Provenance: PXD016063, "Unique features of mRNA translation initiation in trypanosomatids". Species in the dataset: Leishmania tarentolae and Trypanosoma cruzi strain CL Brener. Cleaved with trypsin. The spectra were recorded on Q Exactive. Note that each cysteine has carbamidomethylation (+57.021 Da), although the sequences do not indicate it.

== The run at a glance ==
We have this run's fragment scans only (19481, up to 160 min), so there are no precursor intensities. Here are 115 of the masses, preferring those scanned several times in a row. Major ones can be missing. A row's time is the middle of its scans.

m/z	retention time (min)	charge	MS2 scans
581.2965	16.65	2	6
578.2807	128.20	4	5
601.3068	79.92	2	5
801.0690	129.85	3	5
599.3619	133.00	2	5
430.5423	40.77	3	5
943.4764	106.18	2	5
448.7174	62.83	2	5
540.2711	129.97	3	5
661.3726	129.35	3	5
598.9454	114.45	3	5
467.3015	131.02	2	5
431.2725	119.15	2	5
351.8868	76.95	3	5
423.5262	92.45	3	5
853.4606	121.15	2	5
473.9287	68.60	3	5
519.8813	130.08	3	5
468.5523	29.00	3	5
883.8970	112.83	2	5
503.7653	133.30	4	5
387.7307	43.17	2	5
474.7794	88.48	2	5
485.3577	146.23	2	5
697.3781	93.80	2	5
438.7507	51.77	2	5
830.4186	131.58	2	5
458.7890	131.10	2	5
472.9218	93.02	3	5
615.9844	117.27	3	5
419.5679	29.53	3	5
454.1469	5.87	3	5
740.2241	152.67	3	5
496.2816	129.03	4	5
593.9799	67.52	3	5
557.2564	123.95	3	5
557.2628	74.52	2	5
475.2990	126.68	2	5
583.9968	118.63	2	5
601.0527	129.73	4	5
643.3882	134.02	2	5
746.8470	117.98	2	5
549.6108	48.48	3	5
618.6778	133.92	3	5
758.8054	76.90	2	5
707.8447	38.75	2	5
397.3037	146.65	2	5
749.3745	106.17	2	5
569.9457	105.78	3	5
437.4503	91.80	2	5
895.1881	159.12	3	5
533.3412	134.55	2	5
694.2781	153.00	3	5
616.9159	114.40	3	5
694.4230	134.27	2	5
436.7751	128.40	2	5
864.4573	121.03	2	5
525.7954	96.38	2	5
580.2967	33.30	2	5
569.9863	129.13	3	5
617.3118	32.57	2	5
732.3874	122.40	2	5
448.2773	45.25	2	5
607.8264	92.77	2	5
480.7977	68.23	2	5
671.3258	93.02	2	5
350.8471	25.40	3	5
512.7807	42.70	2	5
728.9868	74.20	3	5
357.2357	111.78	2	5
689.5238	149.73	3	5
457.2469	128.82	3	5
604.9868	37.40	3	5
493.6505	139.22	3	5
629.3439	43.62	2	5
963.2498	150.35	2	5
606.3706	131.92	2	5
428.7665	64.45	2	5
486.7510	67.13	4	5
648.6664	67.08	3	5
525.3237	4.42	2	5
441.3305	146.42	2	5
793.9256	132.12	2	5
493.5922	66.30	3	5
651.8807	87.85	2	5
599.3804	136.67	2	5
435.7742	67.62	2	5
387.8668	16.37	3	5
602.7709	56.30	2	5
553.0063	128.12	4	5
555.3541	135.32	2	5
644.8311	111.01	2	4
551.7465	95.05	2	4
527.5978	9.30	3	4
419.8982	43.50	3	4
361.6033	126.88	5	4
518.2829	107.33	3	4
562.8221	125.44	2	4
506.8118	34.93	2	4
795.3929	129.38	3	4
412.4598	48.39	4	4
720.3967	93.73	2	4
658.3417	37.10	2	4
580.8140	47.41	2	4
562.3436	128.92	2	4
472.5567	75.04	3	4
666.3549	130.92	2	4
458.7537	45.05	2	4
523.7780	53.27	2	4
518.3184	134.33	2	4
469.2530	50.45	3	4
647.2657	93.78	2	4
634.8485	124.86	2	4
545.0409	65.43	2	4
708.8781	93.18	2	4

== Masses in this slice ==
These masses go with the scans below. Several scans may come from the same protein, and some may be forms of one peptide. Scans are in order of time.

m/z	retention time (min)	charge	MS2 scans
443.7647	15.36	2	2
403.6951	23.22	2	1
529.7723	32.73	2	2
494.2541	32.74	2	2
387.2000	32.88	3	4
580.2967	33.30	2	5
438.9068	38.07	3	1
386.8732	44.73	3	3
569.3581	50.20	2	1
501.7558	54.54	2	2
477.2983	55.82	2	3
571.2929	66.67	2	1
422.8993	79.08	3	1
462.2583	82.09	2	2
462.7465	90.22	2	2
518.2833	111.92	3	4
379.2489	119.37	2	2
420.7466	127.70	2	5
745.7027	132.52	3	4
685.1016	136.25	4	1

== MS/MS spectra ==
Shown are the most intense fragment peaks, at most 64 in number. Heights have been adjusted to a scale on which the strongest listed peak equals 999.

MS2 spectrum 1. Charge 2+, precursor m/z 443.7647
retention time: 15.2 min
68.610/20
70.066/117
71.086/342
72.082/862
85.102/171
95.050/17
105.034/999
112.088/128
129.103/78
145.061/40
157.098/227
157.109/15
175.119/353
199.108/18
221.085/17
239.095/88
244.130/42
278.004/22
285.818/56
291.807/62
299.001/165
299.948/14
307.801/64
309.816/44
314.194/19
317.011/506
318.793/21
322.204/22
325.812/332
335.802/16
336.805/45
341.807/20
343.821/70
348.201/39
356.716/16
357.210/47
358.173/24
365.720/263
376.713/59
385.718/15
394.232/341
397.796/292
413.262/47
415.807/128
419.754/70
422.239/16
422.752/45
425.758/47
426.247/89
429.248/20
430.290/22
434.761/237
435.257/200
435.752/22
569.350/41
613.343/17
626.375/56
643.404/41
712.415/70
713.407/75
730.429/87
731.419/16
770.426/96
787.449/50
Marked peaks: 175.119 (y1+ +R), 430.290 (y3+ +VR), 643.404 (y6+ +GGV), 322.204 (y6++), 730.429 (y7+ +S), 365.720 (y7++), 787.449 (y8+ +G), 394.232 (y8++), 157.098 (b2+ +VG), 244.130 (b3+ +S), 358.173 (b5+ +GG), 712.415 (b8+ +VVR), 356.716 (b8++), 157.109 (y1-H2O+), 314.194 (y2-NH3+), 413.262 (y3-NH3+), 569.350 (y5-NH3+), 626.375 (y6-NH3+), 713.407 (y7-NH3+), 357.210 (y7-NH3++), 770.426 (y8-NH3+), 385.718 (y8-NH3++), 348.201 (b8-NH3++), 129.103 (a2+), 434.761 (p-H2O++), 435.257 (p-NH3++), 145.061 (int GS), 72.082 (immonium V), 112.088 (immonium R-NH3)
Peptide matches:
* VGSGGVVRR - 99%

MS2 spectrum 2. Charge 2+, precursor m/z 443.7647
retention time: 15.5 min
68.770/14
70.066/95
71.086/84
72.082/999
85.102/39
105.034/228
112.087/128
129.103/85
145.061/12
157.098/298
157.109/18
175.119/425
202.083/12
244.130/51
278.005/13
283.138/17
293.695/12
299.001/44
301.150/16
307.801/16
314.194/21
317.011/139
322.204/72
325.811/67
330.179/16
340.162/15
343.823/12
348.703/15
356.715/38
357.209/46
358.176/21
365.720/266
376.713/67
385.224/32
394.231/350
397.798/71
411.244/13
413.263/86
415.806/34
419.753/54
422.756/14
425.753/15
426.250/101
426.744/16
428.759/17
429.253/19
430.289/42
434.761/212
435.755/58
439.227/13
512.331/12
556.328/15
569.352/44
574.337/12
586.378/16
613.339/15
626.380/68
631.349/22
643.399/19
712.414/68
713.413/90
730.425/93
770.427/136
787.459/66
Same precursor as scan 1 and at about the same time. The peaks in common include that scan's y1+, y3+, y6+, y6++, y7+, y7++, y8+ and y8++.
Marked peaks: 175.119 (y1+ +R), 430.289 (y3+ +VR), 586.378 (y5+ +GV), 293.695 (y5++), 643.399 (y6+ +G), 322.204 (y6++), 730.425 (y7+ +S), 365.720 (y7++), 787.459 (y8+ +G), 394.231 (y8++), 157.098 (b2+ +VG), 244.130 (b3+ +S), 301.150 (b4+ +G), 358.176 (b5+ +G), 712.414 (b8+ +VVR), 356.715 (b8++), 157.109 (y1-H2O+), 314.194 (y2-NH3+), 413.263 (y3-NH3+), 512.331 (y4-NH3+), 569.352 (y5-NH3+), 626.380 (y6-NH3+), 713.413 (y7-NH3+), 357.209 (y7-NH3++), 770.427 (y8-NH3+), 385.224 (y8-H2O++), 283.138 (b4-H2O+), 340.162 (b5-H2O+), 439.227 (b6-H2O+), 129.103 (a2+), 330.179 (a5+), 434.761 (p-H2O++), 145.061 (int GS), 202.083 (int GSG), 72.082 (immonium V), 112.087 (immonium R-NH3)
Peptide matches:
* VGSGGVVRR - 99%

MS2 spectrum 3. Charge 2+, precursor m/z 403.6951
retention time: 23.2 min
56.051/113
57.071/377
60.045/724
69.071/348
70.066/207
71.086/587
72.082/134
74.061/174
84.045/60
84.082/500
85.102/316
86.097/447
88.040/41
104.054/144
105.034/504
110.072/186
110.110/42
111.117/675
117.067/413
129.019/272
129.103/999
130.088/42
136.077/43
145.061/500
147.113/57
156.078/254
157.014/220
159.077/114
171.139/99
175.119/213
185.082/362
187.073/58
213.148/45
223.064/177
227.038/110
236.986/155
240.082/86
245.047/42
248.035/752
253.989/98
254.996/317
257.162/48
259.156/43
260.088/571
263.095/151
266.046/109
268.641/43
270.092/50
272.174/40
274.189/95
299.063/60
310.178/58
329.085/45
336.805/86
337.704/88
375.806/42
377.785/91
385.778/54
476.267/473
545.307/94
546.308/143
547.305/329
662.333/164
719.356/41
Marked peaks: 175.119 (y1+ +R), 274.189 (y2+ +V), 476.267 (y4+ +AM), 547.305 (y5+ +A), 662.333 (y6+ +D), 719.356 (y7+ +G), 145.061 (b2+ +SG), 260.088 (b3+ +D), 257.162 (y2-NH3+), 60.045 (a1+), 117.067 (a2+), 72.082 (immonium V), 88.040 (immonium D), 104.054 (immonium M)
Peptide matches:
* SGDAAMVR - 99%

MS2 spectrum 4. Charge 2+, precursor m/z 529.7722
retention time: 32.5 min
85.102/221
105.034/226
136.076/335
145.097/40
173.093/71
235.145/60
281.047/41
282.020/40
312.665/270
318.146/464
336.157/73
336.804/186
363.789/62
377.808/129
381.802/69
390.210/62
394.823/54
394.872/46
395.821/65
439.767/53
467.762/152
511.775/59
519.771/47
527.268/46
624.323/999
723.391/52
Marked peaks: 390.210 (y4+), 527.268 (y5+ +H), 624.323 (y6+ +P), 312.665 (y6++), 723.391 (y7+ +V), 173.093 (b2+ +AT), 336.157 (b3+ +Y), 318.146 (b3-H2O+), 145.097 (a2+), 136.076 (immonium Y)
Peptide matches:
* ATYVPHSAGR - 99%

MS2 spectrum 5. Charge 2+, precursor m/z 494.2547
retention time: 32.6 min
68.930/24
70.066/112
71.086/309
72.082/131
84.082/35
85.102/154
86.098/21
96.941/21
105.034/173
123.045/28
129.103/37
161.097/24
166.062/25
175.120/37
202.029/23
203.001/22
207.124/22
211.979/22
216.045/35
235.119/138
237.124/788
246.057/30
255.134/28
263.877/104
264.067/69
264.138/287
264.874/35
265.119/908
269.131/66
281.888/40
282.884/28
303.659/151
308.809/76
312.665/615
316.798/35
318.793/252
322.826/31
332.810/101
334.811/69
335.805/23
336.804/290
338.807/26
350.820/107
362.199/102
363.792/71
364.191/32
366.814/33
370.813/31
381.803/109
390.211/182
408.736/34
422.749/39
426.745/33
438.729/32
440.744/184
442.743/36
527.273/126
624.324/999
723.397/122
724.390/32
Compared with scan 4, this peptide measures about 71.03 Da lighter. The peaks in common include scan 4's y4+, y5+, y6+, y6++ and y7+. Shifted by that mass: scan 4's b3+ to 265.119 (b2+ here).
Marked peaks: 175.120 (y1+ +R), 390.211 (y4+ +SAG), 527.273 (y5+ +H), 264.138 (y5++), 624.324 (y6+ +P), 312.665 (y6++), 723.397 (y7+ +V), 362.199 (y7++), 265.119 (b2+ +TY), 364.191 (b3+ +V), 255.134 (y5-H2O++), 303.659 (y6-H2O++), 237.124 (a2+), 207.124 (int PH-CO), 235.119 (int PH), 70.066 (immonium P), 72.082 (immonium V)
Peptide matches:
* TYVPHSAGR - 95%

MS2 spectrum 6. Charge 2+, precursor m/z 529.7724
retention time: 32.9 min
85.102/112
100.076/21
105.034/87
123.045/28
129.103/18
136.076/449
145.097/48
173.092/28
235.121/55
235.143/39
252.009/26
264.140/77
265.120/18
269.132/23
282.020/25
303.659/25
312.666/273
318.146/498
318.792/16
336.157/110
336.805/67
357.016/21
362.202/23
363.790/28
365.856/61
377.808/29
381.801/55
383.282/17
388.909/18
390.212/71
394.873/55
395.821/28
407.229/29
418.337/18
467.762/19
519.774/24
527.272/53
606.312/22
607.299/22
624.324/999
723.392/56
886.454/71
Same precursor as scan 4 and at about the same time. Recurring here: scan 4's b2+, b3+, y4+, y5+, y6+, y6++ and y7+.
Marked peaks: 390.212 (y4+), 527.272 (y5+ +H), 264.140 (y5++), 624.324 (y6+ +P), 312.666 (y6++), 723.392 (y7+ +V), 362.202 (y7++), 886.454 (y8+ +Y), 173.092 (b2+ +AT), 336.157 (b3+ +Y), 606.312 (y6-H2O+), 607.299 (y6-NH3+), 303.659 (y6-H2O++), 318.146 (b3-H2O+), 145.097 (a2+), 235.121 (int PH), 265.120 (int TY), 136.076 (immonium Y)
Peptide matches:
* ATYVPHSAGR - 99%

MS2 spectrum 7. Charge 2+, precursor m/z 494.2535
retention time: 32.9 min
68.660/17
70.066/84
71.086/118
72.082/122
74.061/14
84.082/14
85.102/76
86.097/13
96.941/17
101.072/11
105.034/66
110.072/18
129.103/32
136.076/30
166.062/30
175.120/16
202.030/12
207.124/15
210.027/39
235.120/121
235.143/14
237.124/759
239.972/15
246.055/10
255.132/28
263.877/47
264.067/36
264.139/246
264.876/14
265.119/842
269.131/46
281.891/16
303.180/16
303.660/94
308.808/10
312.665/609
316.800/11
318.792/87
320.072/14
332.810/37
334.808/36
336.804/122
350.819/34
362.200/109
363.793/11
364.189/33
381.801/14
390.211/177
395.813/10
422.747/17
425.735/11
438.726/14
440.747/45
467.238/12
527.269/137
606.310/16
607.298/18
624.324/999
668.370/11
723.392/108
Same precursor as scan 5 and at about the same time. Recurring here: scan 5's y1+, y4+, y5+, y5++, y6+, y6++, y7+ and y7++.
Marked peaks: 175.120 (y1+ +R), 303.180 (y3+ +AG), 390.211 (y4+ +S), 527.269 (y5+ +H), 264.139 (y5++), 624.324 (y6+ +P), 312.665 (y6++), 723.392 (y7+ +V), 362.200 (y7++), 265.119 (b2+ +TY), 364.189 (b3+ +V), 255.132 (y5-H2O++), 606.310 (y6-H2O+), 607.298 (y6-NH3+), 303.660 (y6-H2O++), 74.061 (a1+), 237.124 (a2+), 207.124 (int PH-CO), 235.120 (int PH), 70.066 (immonium P), 72.082 (immonium V), 110.072 (immonium H), 136.076 (immonium Y)
Peptide matches:
* TYVPHSAGR - 99%

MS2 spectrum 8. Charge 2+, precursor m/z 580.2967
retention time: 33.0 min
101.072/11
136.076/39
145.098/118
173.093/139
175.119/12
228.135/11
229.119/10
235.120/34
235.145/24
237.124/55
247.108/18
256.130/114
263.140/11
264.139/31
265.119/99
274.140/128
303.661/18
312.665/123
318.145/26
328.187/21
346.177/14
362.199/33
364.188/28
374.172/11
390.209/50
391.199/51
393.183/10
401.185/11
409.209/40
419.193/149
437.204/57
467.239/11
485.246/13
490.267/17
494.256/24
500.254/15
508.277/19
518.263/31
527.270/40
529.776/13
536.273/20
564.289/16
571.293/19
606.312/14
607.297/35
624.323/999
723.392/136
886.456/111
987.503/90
Relative to scan 6, the neutral mass is about 101.05 Da heavier. The peaks in common include that scan's y4+, y5+, y5++, y6+, y6++, y7+, y7++ and y8+. Shifted by that mass: scan 6's b2+ to 274.140 (b3+ here), b3+ to 437.204 (b4+ here).
Marked peaks: 175.119 (y1+ +R), 390.209 (y4+ +SAG), 527.270 (y5+ +H), 264.139 (y5++), 624.323 (y6+ +P), 312.665 (y6++), 723.392 (y7+ +V), 362.199 (y7++), 886.456 (y8+ +Y), 987.503 (y9+ +T), 494.256 (y9++), 529.776 (y10++ +A), 173.093 (b2+ +TA), 274.140 (b3+ +T), 437.204 (b4+ +Y), 536.273 (b5+ +V), 606.312 (y6-H2O+), 607.297 (y6-NH3+), 303.661 (y6-H2O++), 485.246 (y9-H2O++), 256.130 (b3-H2O+), 419.193 (b4-H2O+), 518.263 (b5-H2O+), 145.098 (a2+), 409.209 (a4+), 508.277 (a5+), 571.293 (p-H2O++), 235.120 (int PH), 235.145 (int YV-CO), 237.124 (int TY-CO), 247.108 (int TY-H2O), 263.140 (int YV), 265.119 (int TY), 346.177 (int TYV-H2O), 364.188 (int TYV), 136.076 (immonium Y)
Peptide matches:
* TATYVPHSAGR - 99%

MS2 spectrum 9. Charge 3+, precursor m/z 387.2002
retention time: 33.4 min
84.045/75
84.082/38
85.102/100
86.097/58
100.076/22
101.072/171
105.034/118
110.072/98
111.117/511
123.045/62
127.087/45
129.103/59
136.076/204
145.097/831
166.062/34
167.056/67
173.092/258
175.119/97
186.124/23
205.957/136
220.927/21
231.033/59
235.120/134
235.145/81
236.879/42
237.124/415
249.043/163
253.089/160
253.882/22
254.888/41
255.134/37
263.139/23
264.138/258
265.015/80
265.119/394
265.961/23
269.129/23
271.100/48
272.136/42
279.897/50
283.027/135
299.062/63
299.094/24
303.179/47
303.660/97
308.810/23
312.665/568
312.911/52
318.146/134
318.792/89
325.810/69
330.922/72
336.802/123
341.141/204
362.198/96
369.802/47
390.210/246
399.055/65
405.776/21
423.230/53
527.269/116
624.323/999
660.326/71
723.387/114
The same neutral mass as scan 8, at another charge and at about the same time. The peaks in common include that scan's y1+, y4+, y5+, y5++, y6+, y6++, y7+ and y7++.
Marked peaks: 175.119 (y1+ +R), 303.179 (y3+ +AG), 390.210 (y4+ +S), 527.269 (y5+ +H), 264.138 (y5++), 624.323 (y6+ +P), 312.665 (y6++), 723.387 (y7+ +V), 362.198 (y7++), 173.092 (b2+ +TA), 255.134 (y5-H2O++), 303.660 (y6-H2O++), 145.097 (a2+), 235.120 (int PH), 235.145 (int YV-CO), 237.124 (int TY-CO), 263.139 (int YV), 265.119 (int TY), 110.072 (immonium H), 136.076 (immonium Y)
Peptide matches:
* TATYVPHSAGR - 99%

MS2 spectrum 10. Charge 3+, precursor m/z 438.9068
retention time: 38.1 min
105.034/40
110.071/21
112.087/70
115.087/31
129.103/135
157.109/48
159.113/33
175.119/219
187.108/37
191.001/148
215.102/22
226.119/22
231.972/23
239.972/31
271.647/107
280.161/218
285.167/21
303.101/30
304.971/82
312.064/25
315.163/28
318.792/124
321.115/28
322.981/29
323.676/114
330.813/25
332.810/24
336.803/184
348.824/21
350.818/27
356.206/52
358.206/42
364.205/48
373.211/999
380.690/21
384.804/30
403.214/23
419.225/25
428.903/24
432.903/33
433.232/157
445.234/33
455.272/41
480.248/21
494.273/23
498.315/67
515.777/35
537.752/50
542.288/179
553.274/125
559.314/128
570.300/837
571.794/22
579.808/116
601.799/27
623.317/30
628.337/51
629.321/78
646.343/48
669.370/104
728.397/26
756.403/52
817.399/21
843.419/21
Marked peaks: 175.119 (y1+ +R), 559.314 (y4+ +PMR), 280.161 (y4++), 646.343 (y5+ +S), 323.676 (y5++), 373.211 (y6++ +V), 515.777 (y9++ +AVD), 579.808 (y10++ +Q), 285.167 (b2+ +RQ), 356.206 (b3+ +A), 455.272 (b4+ +V), 570.300 (b5+ +D), 669.370 (b6+ +V), 756.403 (b7+ +S), 157.109 (y1-H2O+), 445.234 (y3-NH3+), 542.288 (y4-NH3+), 271.647 (y4-NH3++), 628.337 (y5-H2O+), 629.321 (y5-NH3+), 315.163 (y5-NH3++), 364.205 (y6-H2O++), 843.419 (y7-NH3+), 553.274 (b5-NH3+), 432.903 (p-H2O+++), 433.232 (p-NH3+++), 159.113 (int VS-CO), 187.108 (int VS), 215.102 (int VD), 112.087 (immonium R-NH3)
Peptide matches:
* RQAVDVSPMRR - 99%

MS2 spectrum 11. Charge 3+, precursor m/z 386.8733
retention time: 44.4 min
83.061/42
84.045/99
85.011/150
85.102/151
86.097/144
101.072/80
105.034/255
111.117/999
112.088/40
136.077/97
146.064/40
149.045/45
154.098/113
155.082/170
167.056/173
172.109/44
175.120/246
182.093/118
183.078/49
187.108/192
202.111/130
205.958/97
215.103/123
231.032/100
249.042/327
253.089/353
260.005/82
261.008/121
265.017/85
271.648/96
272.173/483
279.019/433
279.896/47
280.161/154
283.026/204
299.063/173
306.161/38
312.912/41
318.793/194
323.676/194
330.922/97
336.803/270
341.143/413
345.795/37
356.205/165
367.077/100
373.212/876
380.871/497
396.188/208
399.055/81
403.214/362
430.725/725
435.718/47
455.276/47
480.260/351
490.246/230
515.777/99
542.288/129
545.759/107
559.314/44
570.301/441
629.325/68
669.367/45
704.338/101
Marked peaks: -
Peptide matches: none found

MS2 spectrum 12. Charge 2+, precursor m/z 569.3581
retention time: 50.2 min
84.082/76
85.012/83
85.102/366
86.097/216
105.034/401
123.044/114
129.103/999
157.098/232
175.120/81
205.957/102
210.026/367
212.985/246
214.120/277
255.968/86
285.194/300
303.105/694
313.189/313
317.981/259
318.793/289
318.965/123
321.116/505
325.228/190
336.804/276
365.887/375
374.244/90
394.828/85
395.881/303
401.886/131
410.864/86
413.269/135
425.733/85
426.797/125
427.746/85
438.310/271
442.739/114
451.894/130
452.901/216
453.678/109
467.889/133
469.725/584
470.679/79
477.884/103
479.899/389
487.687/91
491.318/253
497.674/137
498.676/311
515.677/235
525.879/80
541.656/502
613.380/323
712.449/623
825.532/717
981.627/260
Marked peaks: 175.120 (y1+ +R), 613.380 (y5+), 712.449 (y6+ +V), 825.532 (y7+ +I), 413.269 (y7++), 981.627 (y9+ +GV), 491.318 (y9++), 157.098 (b2+ +GV), 214.120 (b3+ +G), 313.189 (b4+ +V), 129.103 (a2+), 285.194 (a4+), 325.228 (int KPV), 84.082 (immonium K-NH3), 86.097 (immonium L/I)
Peptide matches:
* GVGVIVNKPVR - 99%

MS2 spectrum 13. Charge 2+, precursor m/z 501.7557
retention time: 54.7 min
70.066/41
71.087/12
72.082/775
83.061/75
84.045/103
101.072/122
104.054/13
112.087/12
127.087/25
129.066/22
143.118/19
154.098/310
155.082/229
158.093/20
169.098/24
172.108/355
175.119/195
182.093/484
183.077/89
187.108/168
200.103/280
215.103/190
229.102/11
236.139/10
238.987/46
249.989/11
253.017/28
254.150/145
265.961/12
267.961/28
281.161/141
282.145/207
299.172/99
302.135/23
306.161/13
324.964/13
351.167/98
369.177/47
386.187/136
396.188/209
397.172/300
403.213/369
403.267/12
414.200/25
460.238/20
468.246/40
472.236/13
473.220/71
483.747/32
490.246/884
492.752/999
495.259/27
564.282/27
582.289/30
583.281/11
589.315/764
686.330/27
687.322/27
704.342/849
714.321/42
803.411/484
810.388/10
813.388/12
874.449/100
Marked peaks: 175.119 (y1+ +R), 306.161 (y2+ +M), 403.213 (y3+ +P), 490.246 (y4+ +S), 589.315 (y5+ +V), 704.342 (y6+ +D), 803.411 (y7+ +V), 874.449 (y8+ +A), 200.103 (b2+ +QA), 299.172 (b3+ +V), 414.200 (b4+ +D), 158.093 (y1-NH3+), 386.187 (y3-NH3+), 472.236 (y4-H2O+), 473.220 (y4-NH3+), 686.330 (y6-H2O+), 182.093 (b2-H2O+), 183.077 (b2-NH3+), 281.161 (b3-H2O+), 282.145 (b3-NH3+), 396.188 (b4-H2O+), 397.172 (b4-NH3+), 495.259 (b5-H2O+), 582.289 (b6-H2O+), 810.388 (b8-H2O+), 101.072 (a1+), 172.108 (a2+), 492.752 (p-H2O++), 169.098 (int VS-H2O), 187.108 (int VS), 215.103 (int VD), 229.102 (int PM), 302.135 (int DVS), 70.066 (immonium P), 72.082 (immonium V), 84.045 (immonium Q-NH3), 104.054 (immonium M), 112.087 (immonium R-NH3)
Peptide matches:
* QAVDVSPMR - 99%

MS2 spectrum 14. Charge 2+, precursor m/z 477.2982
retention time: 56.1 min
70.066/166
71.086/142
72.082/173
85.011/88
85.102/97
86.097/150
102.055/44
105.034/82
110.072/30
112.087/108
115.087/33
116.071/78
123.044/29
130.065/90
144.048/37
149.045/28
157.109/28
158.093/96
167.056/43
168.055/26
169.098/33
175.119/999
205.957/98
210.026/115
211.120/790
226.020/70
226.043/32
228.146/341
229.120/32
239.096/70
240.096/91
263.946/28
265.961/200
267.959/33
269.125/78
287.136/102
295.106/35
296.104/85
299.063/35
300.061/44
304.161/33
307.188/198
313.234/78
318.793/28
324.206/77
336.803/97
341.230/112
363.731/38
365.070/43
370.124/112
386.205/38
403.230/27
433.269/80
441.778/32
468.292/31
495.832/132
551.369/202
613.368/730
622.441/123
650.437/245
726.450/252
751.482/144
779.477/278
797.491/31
Marked peaks: 175.119 (y1+ +R), 304.161 (y2+ +E), 403.230 (y3+ +V), 613.368 (y5+ +PI), 307.188 (y5++), 726.450 (y6+ +I), 363.731 (y6++), 441.778 (y7++ +R), 228.146 (b2+ +AR), 341.230 (b3+ +I), 551.369 (b5+ +PI), 650.437 (b6+ +V), 779.477 (b7+ +E), 157.109 (y1-H2O+), 158.093 (y1-NH3+), 287.136 (y2-NH3+), 386.205 (y3-NH3+), 433.269 (y7-NH3++), 211.120 (b2-NH3+), 324.206 (b3-NH3+), 313.234 (a3+), 622.441 (a6+), 751.482 (a7+), 468.292 (p-H2O++), 229.120 (int VE), 70.066 (immonium P), 72.082 (immonium V), 86.097 (immonium L/I), 102.055 (immonium E), 112.087 (immonium R-NH3)
Peptide matches:
* ARIPIVER - 99%

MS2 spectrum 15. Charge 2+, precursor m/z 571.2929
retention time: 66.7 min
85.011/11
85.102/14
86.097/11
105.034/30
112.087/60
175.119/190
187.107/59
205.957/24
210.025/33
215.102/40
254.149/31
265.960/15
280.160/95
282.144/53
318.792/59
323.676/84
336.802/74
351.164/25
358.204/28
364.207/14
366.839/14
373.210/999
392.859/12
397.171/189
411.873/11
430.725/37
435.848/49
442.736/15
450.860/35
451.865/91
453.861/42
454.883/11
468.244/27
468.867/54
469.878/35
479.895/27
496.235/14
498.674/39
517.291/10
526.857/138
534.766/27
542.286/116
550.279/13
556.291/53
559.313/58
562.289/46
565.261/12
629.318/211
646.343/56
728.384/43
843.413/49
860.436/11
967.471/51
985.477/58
Compared with scan 10, the neutral mass is about 173.13 Da lighter. Shared peaks include that scan's y1+, y4+, y5+, y5++ and y6++. Shifted by that mass: that scan's b4+ to 282.144 (b3+ here), b5+ to 397.171 (b4+ here), b6+ to 496.235 (b5+ here).
Marked peaks: 175.119 (y1+ +R), 559.313 (y4+ +PMR), 646.343 (y5+ +S), 323.676 (y5++), 373.210 (y6++ +V), 860.436 (y7+ +D), 430.725 (y7++), 282.144 (b3+ +[Gln->pyro-Glu]-QAV), 397.171 (b4+ +D), 496.235 (b5+ +V), 967.471 (b9+), 542.286 (y4-NH3+), 629.318 (y5-NH3+), 728.384 (y6-NH3+), 364.207 (y6-H2O++), 843.413 (y7-NH3+), 565.261 (b6-H2O+), 254.149 (a3+), 468.244 (a5+), 562.289 (p-H2O++), 187.107 (int VS), 215.102 (int VD), 112.087 (immonium R-NH3)
Peptide matches:
* [Gln->pyro-Glu]-QAVDVSPMRR - 99%

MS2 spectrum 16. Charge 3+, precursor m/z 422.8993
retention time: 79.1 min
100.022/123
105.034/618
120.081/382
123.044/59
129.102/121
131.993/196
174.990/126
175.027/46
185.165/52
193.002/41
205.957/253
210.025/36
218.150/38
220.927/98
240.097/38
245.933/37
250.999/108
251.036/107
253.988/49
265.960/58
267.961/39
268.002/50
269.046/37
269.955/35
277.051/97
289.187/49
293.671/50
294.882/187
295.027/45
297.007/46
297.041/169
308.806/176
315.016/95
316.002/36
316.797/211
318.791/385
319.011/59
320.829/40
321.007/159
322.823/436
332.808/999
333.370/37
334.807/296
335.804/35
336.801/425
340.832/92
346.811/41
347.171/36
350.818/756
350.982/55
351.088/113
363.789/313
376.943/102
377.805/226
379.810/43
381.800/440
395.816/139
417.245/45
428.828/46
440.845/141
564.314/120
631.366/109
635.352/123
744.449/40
Marked peaks: 218.150 (y2+ +AK), 289.187 (y3+ +A), 417.245 (y4+ +Q), 564.314 (y5+ +F), 635.352 (y6+ +A), 129.102 (y1-H2O+), 120.081 (b2-H2O++)
Peptide matches:
* QKDFLAFQAAK - 90%

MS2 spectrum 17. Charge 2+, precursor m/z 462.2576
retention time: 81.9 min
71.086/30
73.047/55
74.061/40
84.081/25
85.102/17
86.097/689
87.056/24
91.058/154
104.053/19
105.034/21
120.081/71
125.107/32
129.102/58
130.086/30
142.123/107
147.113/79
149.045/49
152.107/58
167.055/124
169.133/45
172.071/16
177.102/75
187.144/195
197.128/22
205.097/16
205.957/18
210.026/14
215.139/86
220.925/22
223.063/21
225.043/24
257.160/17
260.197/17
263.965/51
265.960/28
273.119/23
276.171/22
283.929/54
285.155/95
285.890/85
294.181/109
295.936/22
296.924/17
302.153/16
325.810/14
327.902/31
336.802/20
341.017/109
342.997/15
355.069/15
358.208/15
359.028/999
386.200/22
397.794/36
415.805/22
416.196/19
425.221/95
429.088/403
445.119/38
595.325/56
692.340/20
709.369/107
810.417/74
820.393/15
Marked peaks: 147.113 (y1+ +K), 294.181 (y2+ +F), 425.221 (y3+ +M), 595.325 (y5+ +GL), 709.369 (y6+ +N), 810.417 (y7+ +T), 215.139 (b2+ +LT), 386.200 (b4+ +NG), 129.102 (y1-H2O+), 130.086 (y1-NH3+), 276.171 (y2-H2O+), 692.340 (y6-NH3+), 197.128 (b2-H2O+), 187.144 (a2+), 358.208 (a4+), 273.119 (int TNG), 285.155 (int NGL), 302.153 (int GLM), 416.196 (int NGLM), 74.061 (immonium T), 84.081 (immonium K-NH3), 86.097 (immonium L/I), 87.056 (immonium N), 104.053 (immonium M), 120.081 (immonium F)
Peptide matches:
* LTNGLMFK - 90%

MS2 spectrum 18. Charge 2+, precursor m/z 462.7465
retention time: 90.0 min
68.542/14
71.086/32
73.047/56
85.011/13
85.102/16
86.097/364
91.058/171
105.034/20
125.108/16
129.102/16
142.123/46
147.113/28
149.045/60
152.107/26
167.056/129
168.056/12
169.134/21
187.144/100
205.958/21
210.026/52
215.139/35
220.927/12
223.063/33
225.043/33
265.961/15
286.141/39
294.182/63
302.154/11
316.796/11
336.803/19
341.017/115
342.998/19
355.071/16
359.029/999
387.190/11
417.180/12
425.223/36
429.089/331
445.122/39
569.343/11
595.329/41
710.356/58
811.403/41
Against scan 17, this peptide measures about 0.98 Da heavier. Shared peaks include that scan's b2+, y1+, y2+, y3+ and y5+. Shifted by that mass: that scan's y6+ to 710.356, y7+ to 811.403.
Marked peaks: 147.113 (y1+ +K), 294.182 (y2+ +F), 425.223 (y3+ +M), 595.329 (y5+ +GL), 710.356 (y6+ +N[Deamidated]), 811.403 (y7+ +T), 215.139 (b2+ +LT), 387.190 (b4+ +N[Deamidated]G), 129.102 (y1-H2O+), 187.144 (a2+), 286.141 (int N[Deamidated]GL), 302.154 (int GLM), 417.180 (int N[Deamidated]GLM), 86.097 (immonium L/I)
Peptide matches:
* LTN[Deamidated]GLMFK - 95%

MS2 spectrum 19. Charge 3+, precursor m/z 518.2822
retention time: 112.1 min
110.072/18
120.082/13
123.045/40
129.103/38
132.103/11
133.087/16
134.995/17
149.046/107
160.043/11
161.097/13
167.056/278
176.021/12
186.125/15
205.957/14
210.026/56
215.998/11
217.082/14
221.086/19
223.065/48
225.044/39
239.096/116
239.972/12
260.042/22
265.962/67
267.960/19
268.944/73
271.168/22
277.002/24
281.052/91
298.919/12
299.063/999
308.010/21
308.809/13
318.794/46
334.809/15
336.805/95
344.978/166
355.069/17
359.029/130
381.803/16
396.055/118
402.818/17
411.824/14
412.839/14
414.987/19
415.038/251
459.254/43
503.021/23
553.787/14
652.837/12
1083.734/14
Marked peaks: -
Peptide matches: unidentified

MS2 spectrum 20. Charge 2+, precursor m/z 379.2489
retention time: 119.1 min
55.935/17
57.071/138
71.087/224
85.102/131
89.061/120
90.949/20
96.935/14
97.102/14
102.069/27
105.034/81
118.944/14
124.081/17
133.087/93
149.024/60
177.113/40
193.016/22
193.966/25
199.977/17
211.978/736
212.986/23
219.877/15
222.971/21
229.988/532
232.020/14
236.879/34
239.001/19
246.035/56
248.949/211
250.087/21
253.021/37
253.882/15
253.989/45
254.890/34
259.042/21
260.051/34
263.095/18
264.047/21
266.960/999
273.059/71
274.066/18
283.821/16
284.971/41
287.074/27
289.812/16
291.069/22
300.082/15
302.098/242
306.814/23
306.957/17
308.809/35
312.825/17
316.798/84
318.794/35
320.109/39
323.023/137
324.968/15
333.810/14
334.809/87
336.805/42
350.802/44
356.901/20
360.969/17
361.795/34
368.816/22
Marked peaks: -
Peptide matches: unassigned

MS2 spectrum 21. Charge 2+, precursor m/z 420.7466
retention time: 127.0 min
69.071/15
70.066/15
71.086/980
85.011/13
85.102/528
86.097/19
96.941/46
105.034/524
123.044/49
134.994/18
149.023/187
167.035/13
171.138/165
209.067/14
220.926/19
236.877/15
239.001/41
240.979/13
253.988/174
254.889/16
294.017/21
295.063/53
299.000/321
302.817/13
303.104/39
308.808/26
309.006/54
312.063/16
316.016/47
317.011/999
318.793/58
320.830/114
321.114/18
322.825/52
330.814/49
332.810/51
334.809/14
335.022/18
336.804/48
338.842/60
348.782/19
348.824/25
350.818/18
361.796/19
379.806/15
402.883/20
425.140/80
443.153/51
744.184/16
Marked peaks: -
Peptide matches: unassigned

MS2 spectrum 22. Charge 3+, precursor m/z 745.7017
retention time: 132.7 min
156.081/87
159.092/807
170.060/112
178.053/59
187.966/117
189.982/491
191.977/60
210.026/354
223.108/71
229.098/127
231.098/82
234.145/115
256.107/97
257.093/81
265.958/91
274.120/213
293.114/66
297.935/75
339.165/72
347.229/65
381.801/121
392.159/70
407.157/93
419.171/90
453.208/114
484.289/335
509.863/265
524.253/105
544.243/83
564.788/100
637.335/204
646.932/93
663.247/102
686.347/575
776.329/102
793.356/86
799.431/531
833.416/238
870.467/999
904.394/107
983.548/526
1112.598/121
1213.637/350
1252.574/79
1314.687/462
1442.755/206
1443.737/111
Marked peaks: 234.145 (y2+ +SK), 347.229 (y3+ +I), 484.289 (y4+ +H), 686.347 (y6+ +SD), 799.431 (y7+ +L), 870.467 (y8+ +A), 983.548 (y9+ +I), 1112.598 (y10+ +E), 1213.637 (y11+ +T), 1314.687 (y12+ +T), 1442.755 (y13+ +Q), 274.120 (b2+ +WS), 793.356 (b6+), 256.107 (b2-H2O+), 419.171 (b3-H2O+), 663.247 (b5-NH3+), 776.329 (b6-NH3+), 904.394 (b7-NH3+), 231.098 (int TE), 293.114 (int YE), 407.157 (int YEN), 453.208 (int LSDH), 159.092 (immonium W)
Peptide matches:
* WSYENLQTTEIALSDHISK - 99%

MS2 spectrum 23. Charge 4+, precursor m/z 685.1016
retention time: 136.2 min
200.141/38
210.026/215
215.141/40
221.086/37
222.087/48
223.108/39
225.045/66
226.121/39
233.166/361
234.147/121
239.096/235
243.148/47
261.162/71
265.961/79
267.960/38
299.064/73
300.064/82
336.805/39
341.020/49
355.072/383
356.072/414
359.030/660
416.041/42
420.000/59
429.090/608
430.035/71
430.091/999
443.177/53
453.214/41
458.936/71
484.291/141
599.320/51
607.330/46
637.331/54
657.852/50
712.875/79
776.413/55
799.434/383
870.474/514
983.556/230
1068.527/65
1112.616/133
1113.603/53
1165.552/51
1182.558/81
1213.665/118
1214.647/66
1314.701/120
Compared with scan 22, the neutral mass is about 502.29 Da heavier. The peaks in common include scan 22's y2+, y4+, y7+, y8+, y9+, y10+ and y12+. Moved by the same mass: scan 22's b2+ to 776.413 (b6+ here).
Marked peaks: 234.147 (y2+ +SK), 484.291 (y4+ +HI), 599.320 (y5+ +D), 799.434 (y7+ +LS), 870.474 (y8+ +A), 983.556 (y9+ +I), 1112.616 (y10+ +E), 1213.665 (y11+ +T), 607.330 (y11++), 1314.701 (y12+ +T), 657.852 (y12++), 261.162 (b2+ +LF), 776.413 (b6+), 1068.527 (b8+ +YE), 1182.558 (b9+ +N), 712.875 (y13-H2O++), 243.148 (b2-H2O+), 1165.552 (b9-NH3+), 233.166 (a2+), 453.214 (int LSDH)
Peptide matches:
* LFNKWSYENLQTTEIALSDHISK - 99%

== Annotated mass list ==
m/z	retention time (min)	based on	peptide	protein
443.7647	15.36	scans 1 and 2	VGSGGVVRR	40S ribosomal protein S5, putative (Q4E0Q3)
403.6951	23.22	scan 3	SGDAAMVR	Elongation factor 1-alpha (Q4DYF9)
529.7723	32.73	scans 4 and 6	ATYVPHSAGR	40S ribosomal protein S5, putative (Q4E0Q3)
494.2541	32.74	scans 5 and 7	TYVPHSAGR	40S ribosomal protein S5, putative (Q4E0Q3)
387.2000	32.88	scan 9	TATYVPHSAGR	40S ribosomal protein S5, putative (Q4E0Q3)
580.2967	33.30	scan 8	TATYVPHSAGR	40S ribosomal protein S5, putative (Q4E0Q3)
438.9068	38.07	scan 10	RQAVDVSPMRR	40S ribosomal protein S5, putative (Q4E0Q3)
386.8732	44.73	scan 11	unknown	-
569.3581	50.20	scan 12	GVGVIVNKPVR	Ribosomal protein L21E (60S), putative (Q4DED2)
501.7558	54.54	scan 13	QAVDVSPMR	40S ribosomal protein S5, putative (Q4E0Q3)
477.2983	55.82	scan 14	ARIPIVER	40S ribosomal protein S5, putative (Q4E0Q3)
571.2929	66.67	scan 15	[Gln->pyro-Glu]-QAVDVSPMRR	40S ribosomal protein S5, putative (Q4E0Q3)
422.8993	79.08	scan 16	QKDFLAFQAAK	Ribosomal protein L21E (60S), putative (Q4DED2)
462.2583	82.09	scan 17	LTNGLMFK	40S ribosomal protein S5, putative (Q4E0Q3)
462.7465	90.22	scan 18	LTN[Deamidated]GLMFK	40S ribosomal protein S5, putative (Q4E0Q3)
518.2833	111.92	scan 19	unknown	-
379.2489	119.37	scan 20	unknown	-
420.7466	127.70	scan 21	unknown	-
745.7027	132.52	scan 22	WSYENLQTTEIALSDHISK	40S ribosomal protein S5, putative (Q4E0Q3)
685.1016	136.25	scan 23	LFNKWSYENLQTTEIALSDHISK	40S ribosomal protein S5, putative (Q4E0Q3)

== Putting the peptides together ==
- Scans 1, 2, 4, 5, 6, 7, 8, 9, 10, 13, 14, 15, 17, 18, 22 and 23: 11 peptides of 40S ribosomal protein S5, putative (Tc00.1047053506297.150, Q4E0Q3, Trypanosoma cruzi). These scans cover residues 8-41, 50-65 and 114-132 of its 190 residues.
- Scans 12 and 16: 2 peptides of Ribosomal protein L21E (60S), putative (Tc00.1047053506405.149, Q4DED2, Trypanosoma cruzi). These scans cover residues 71-81 and 109-119 of its 159 residues.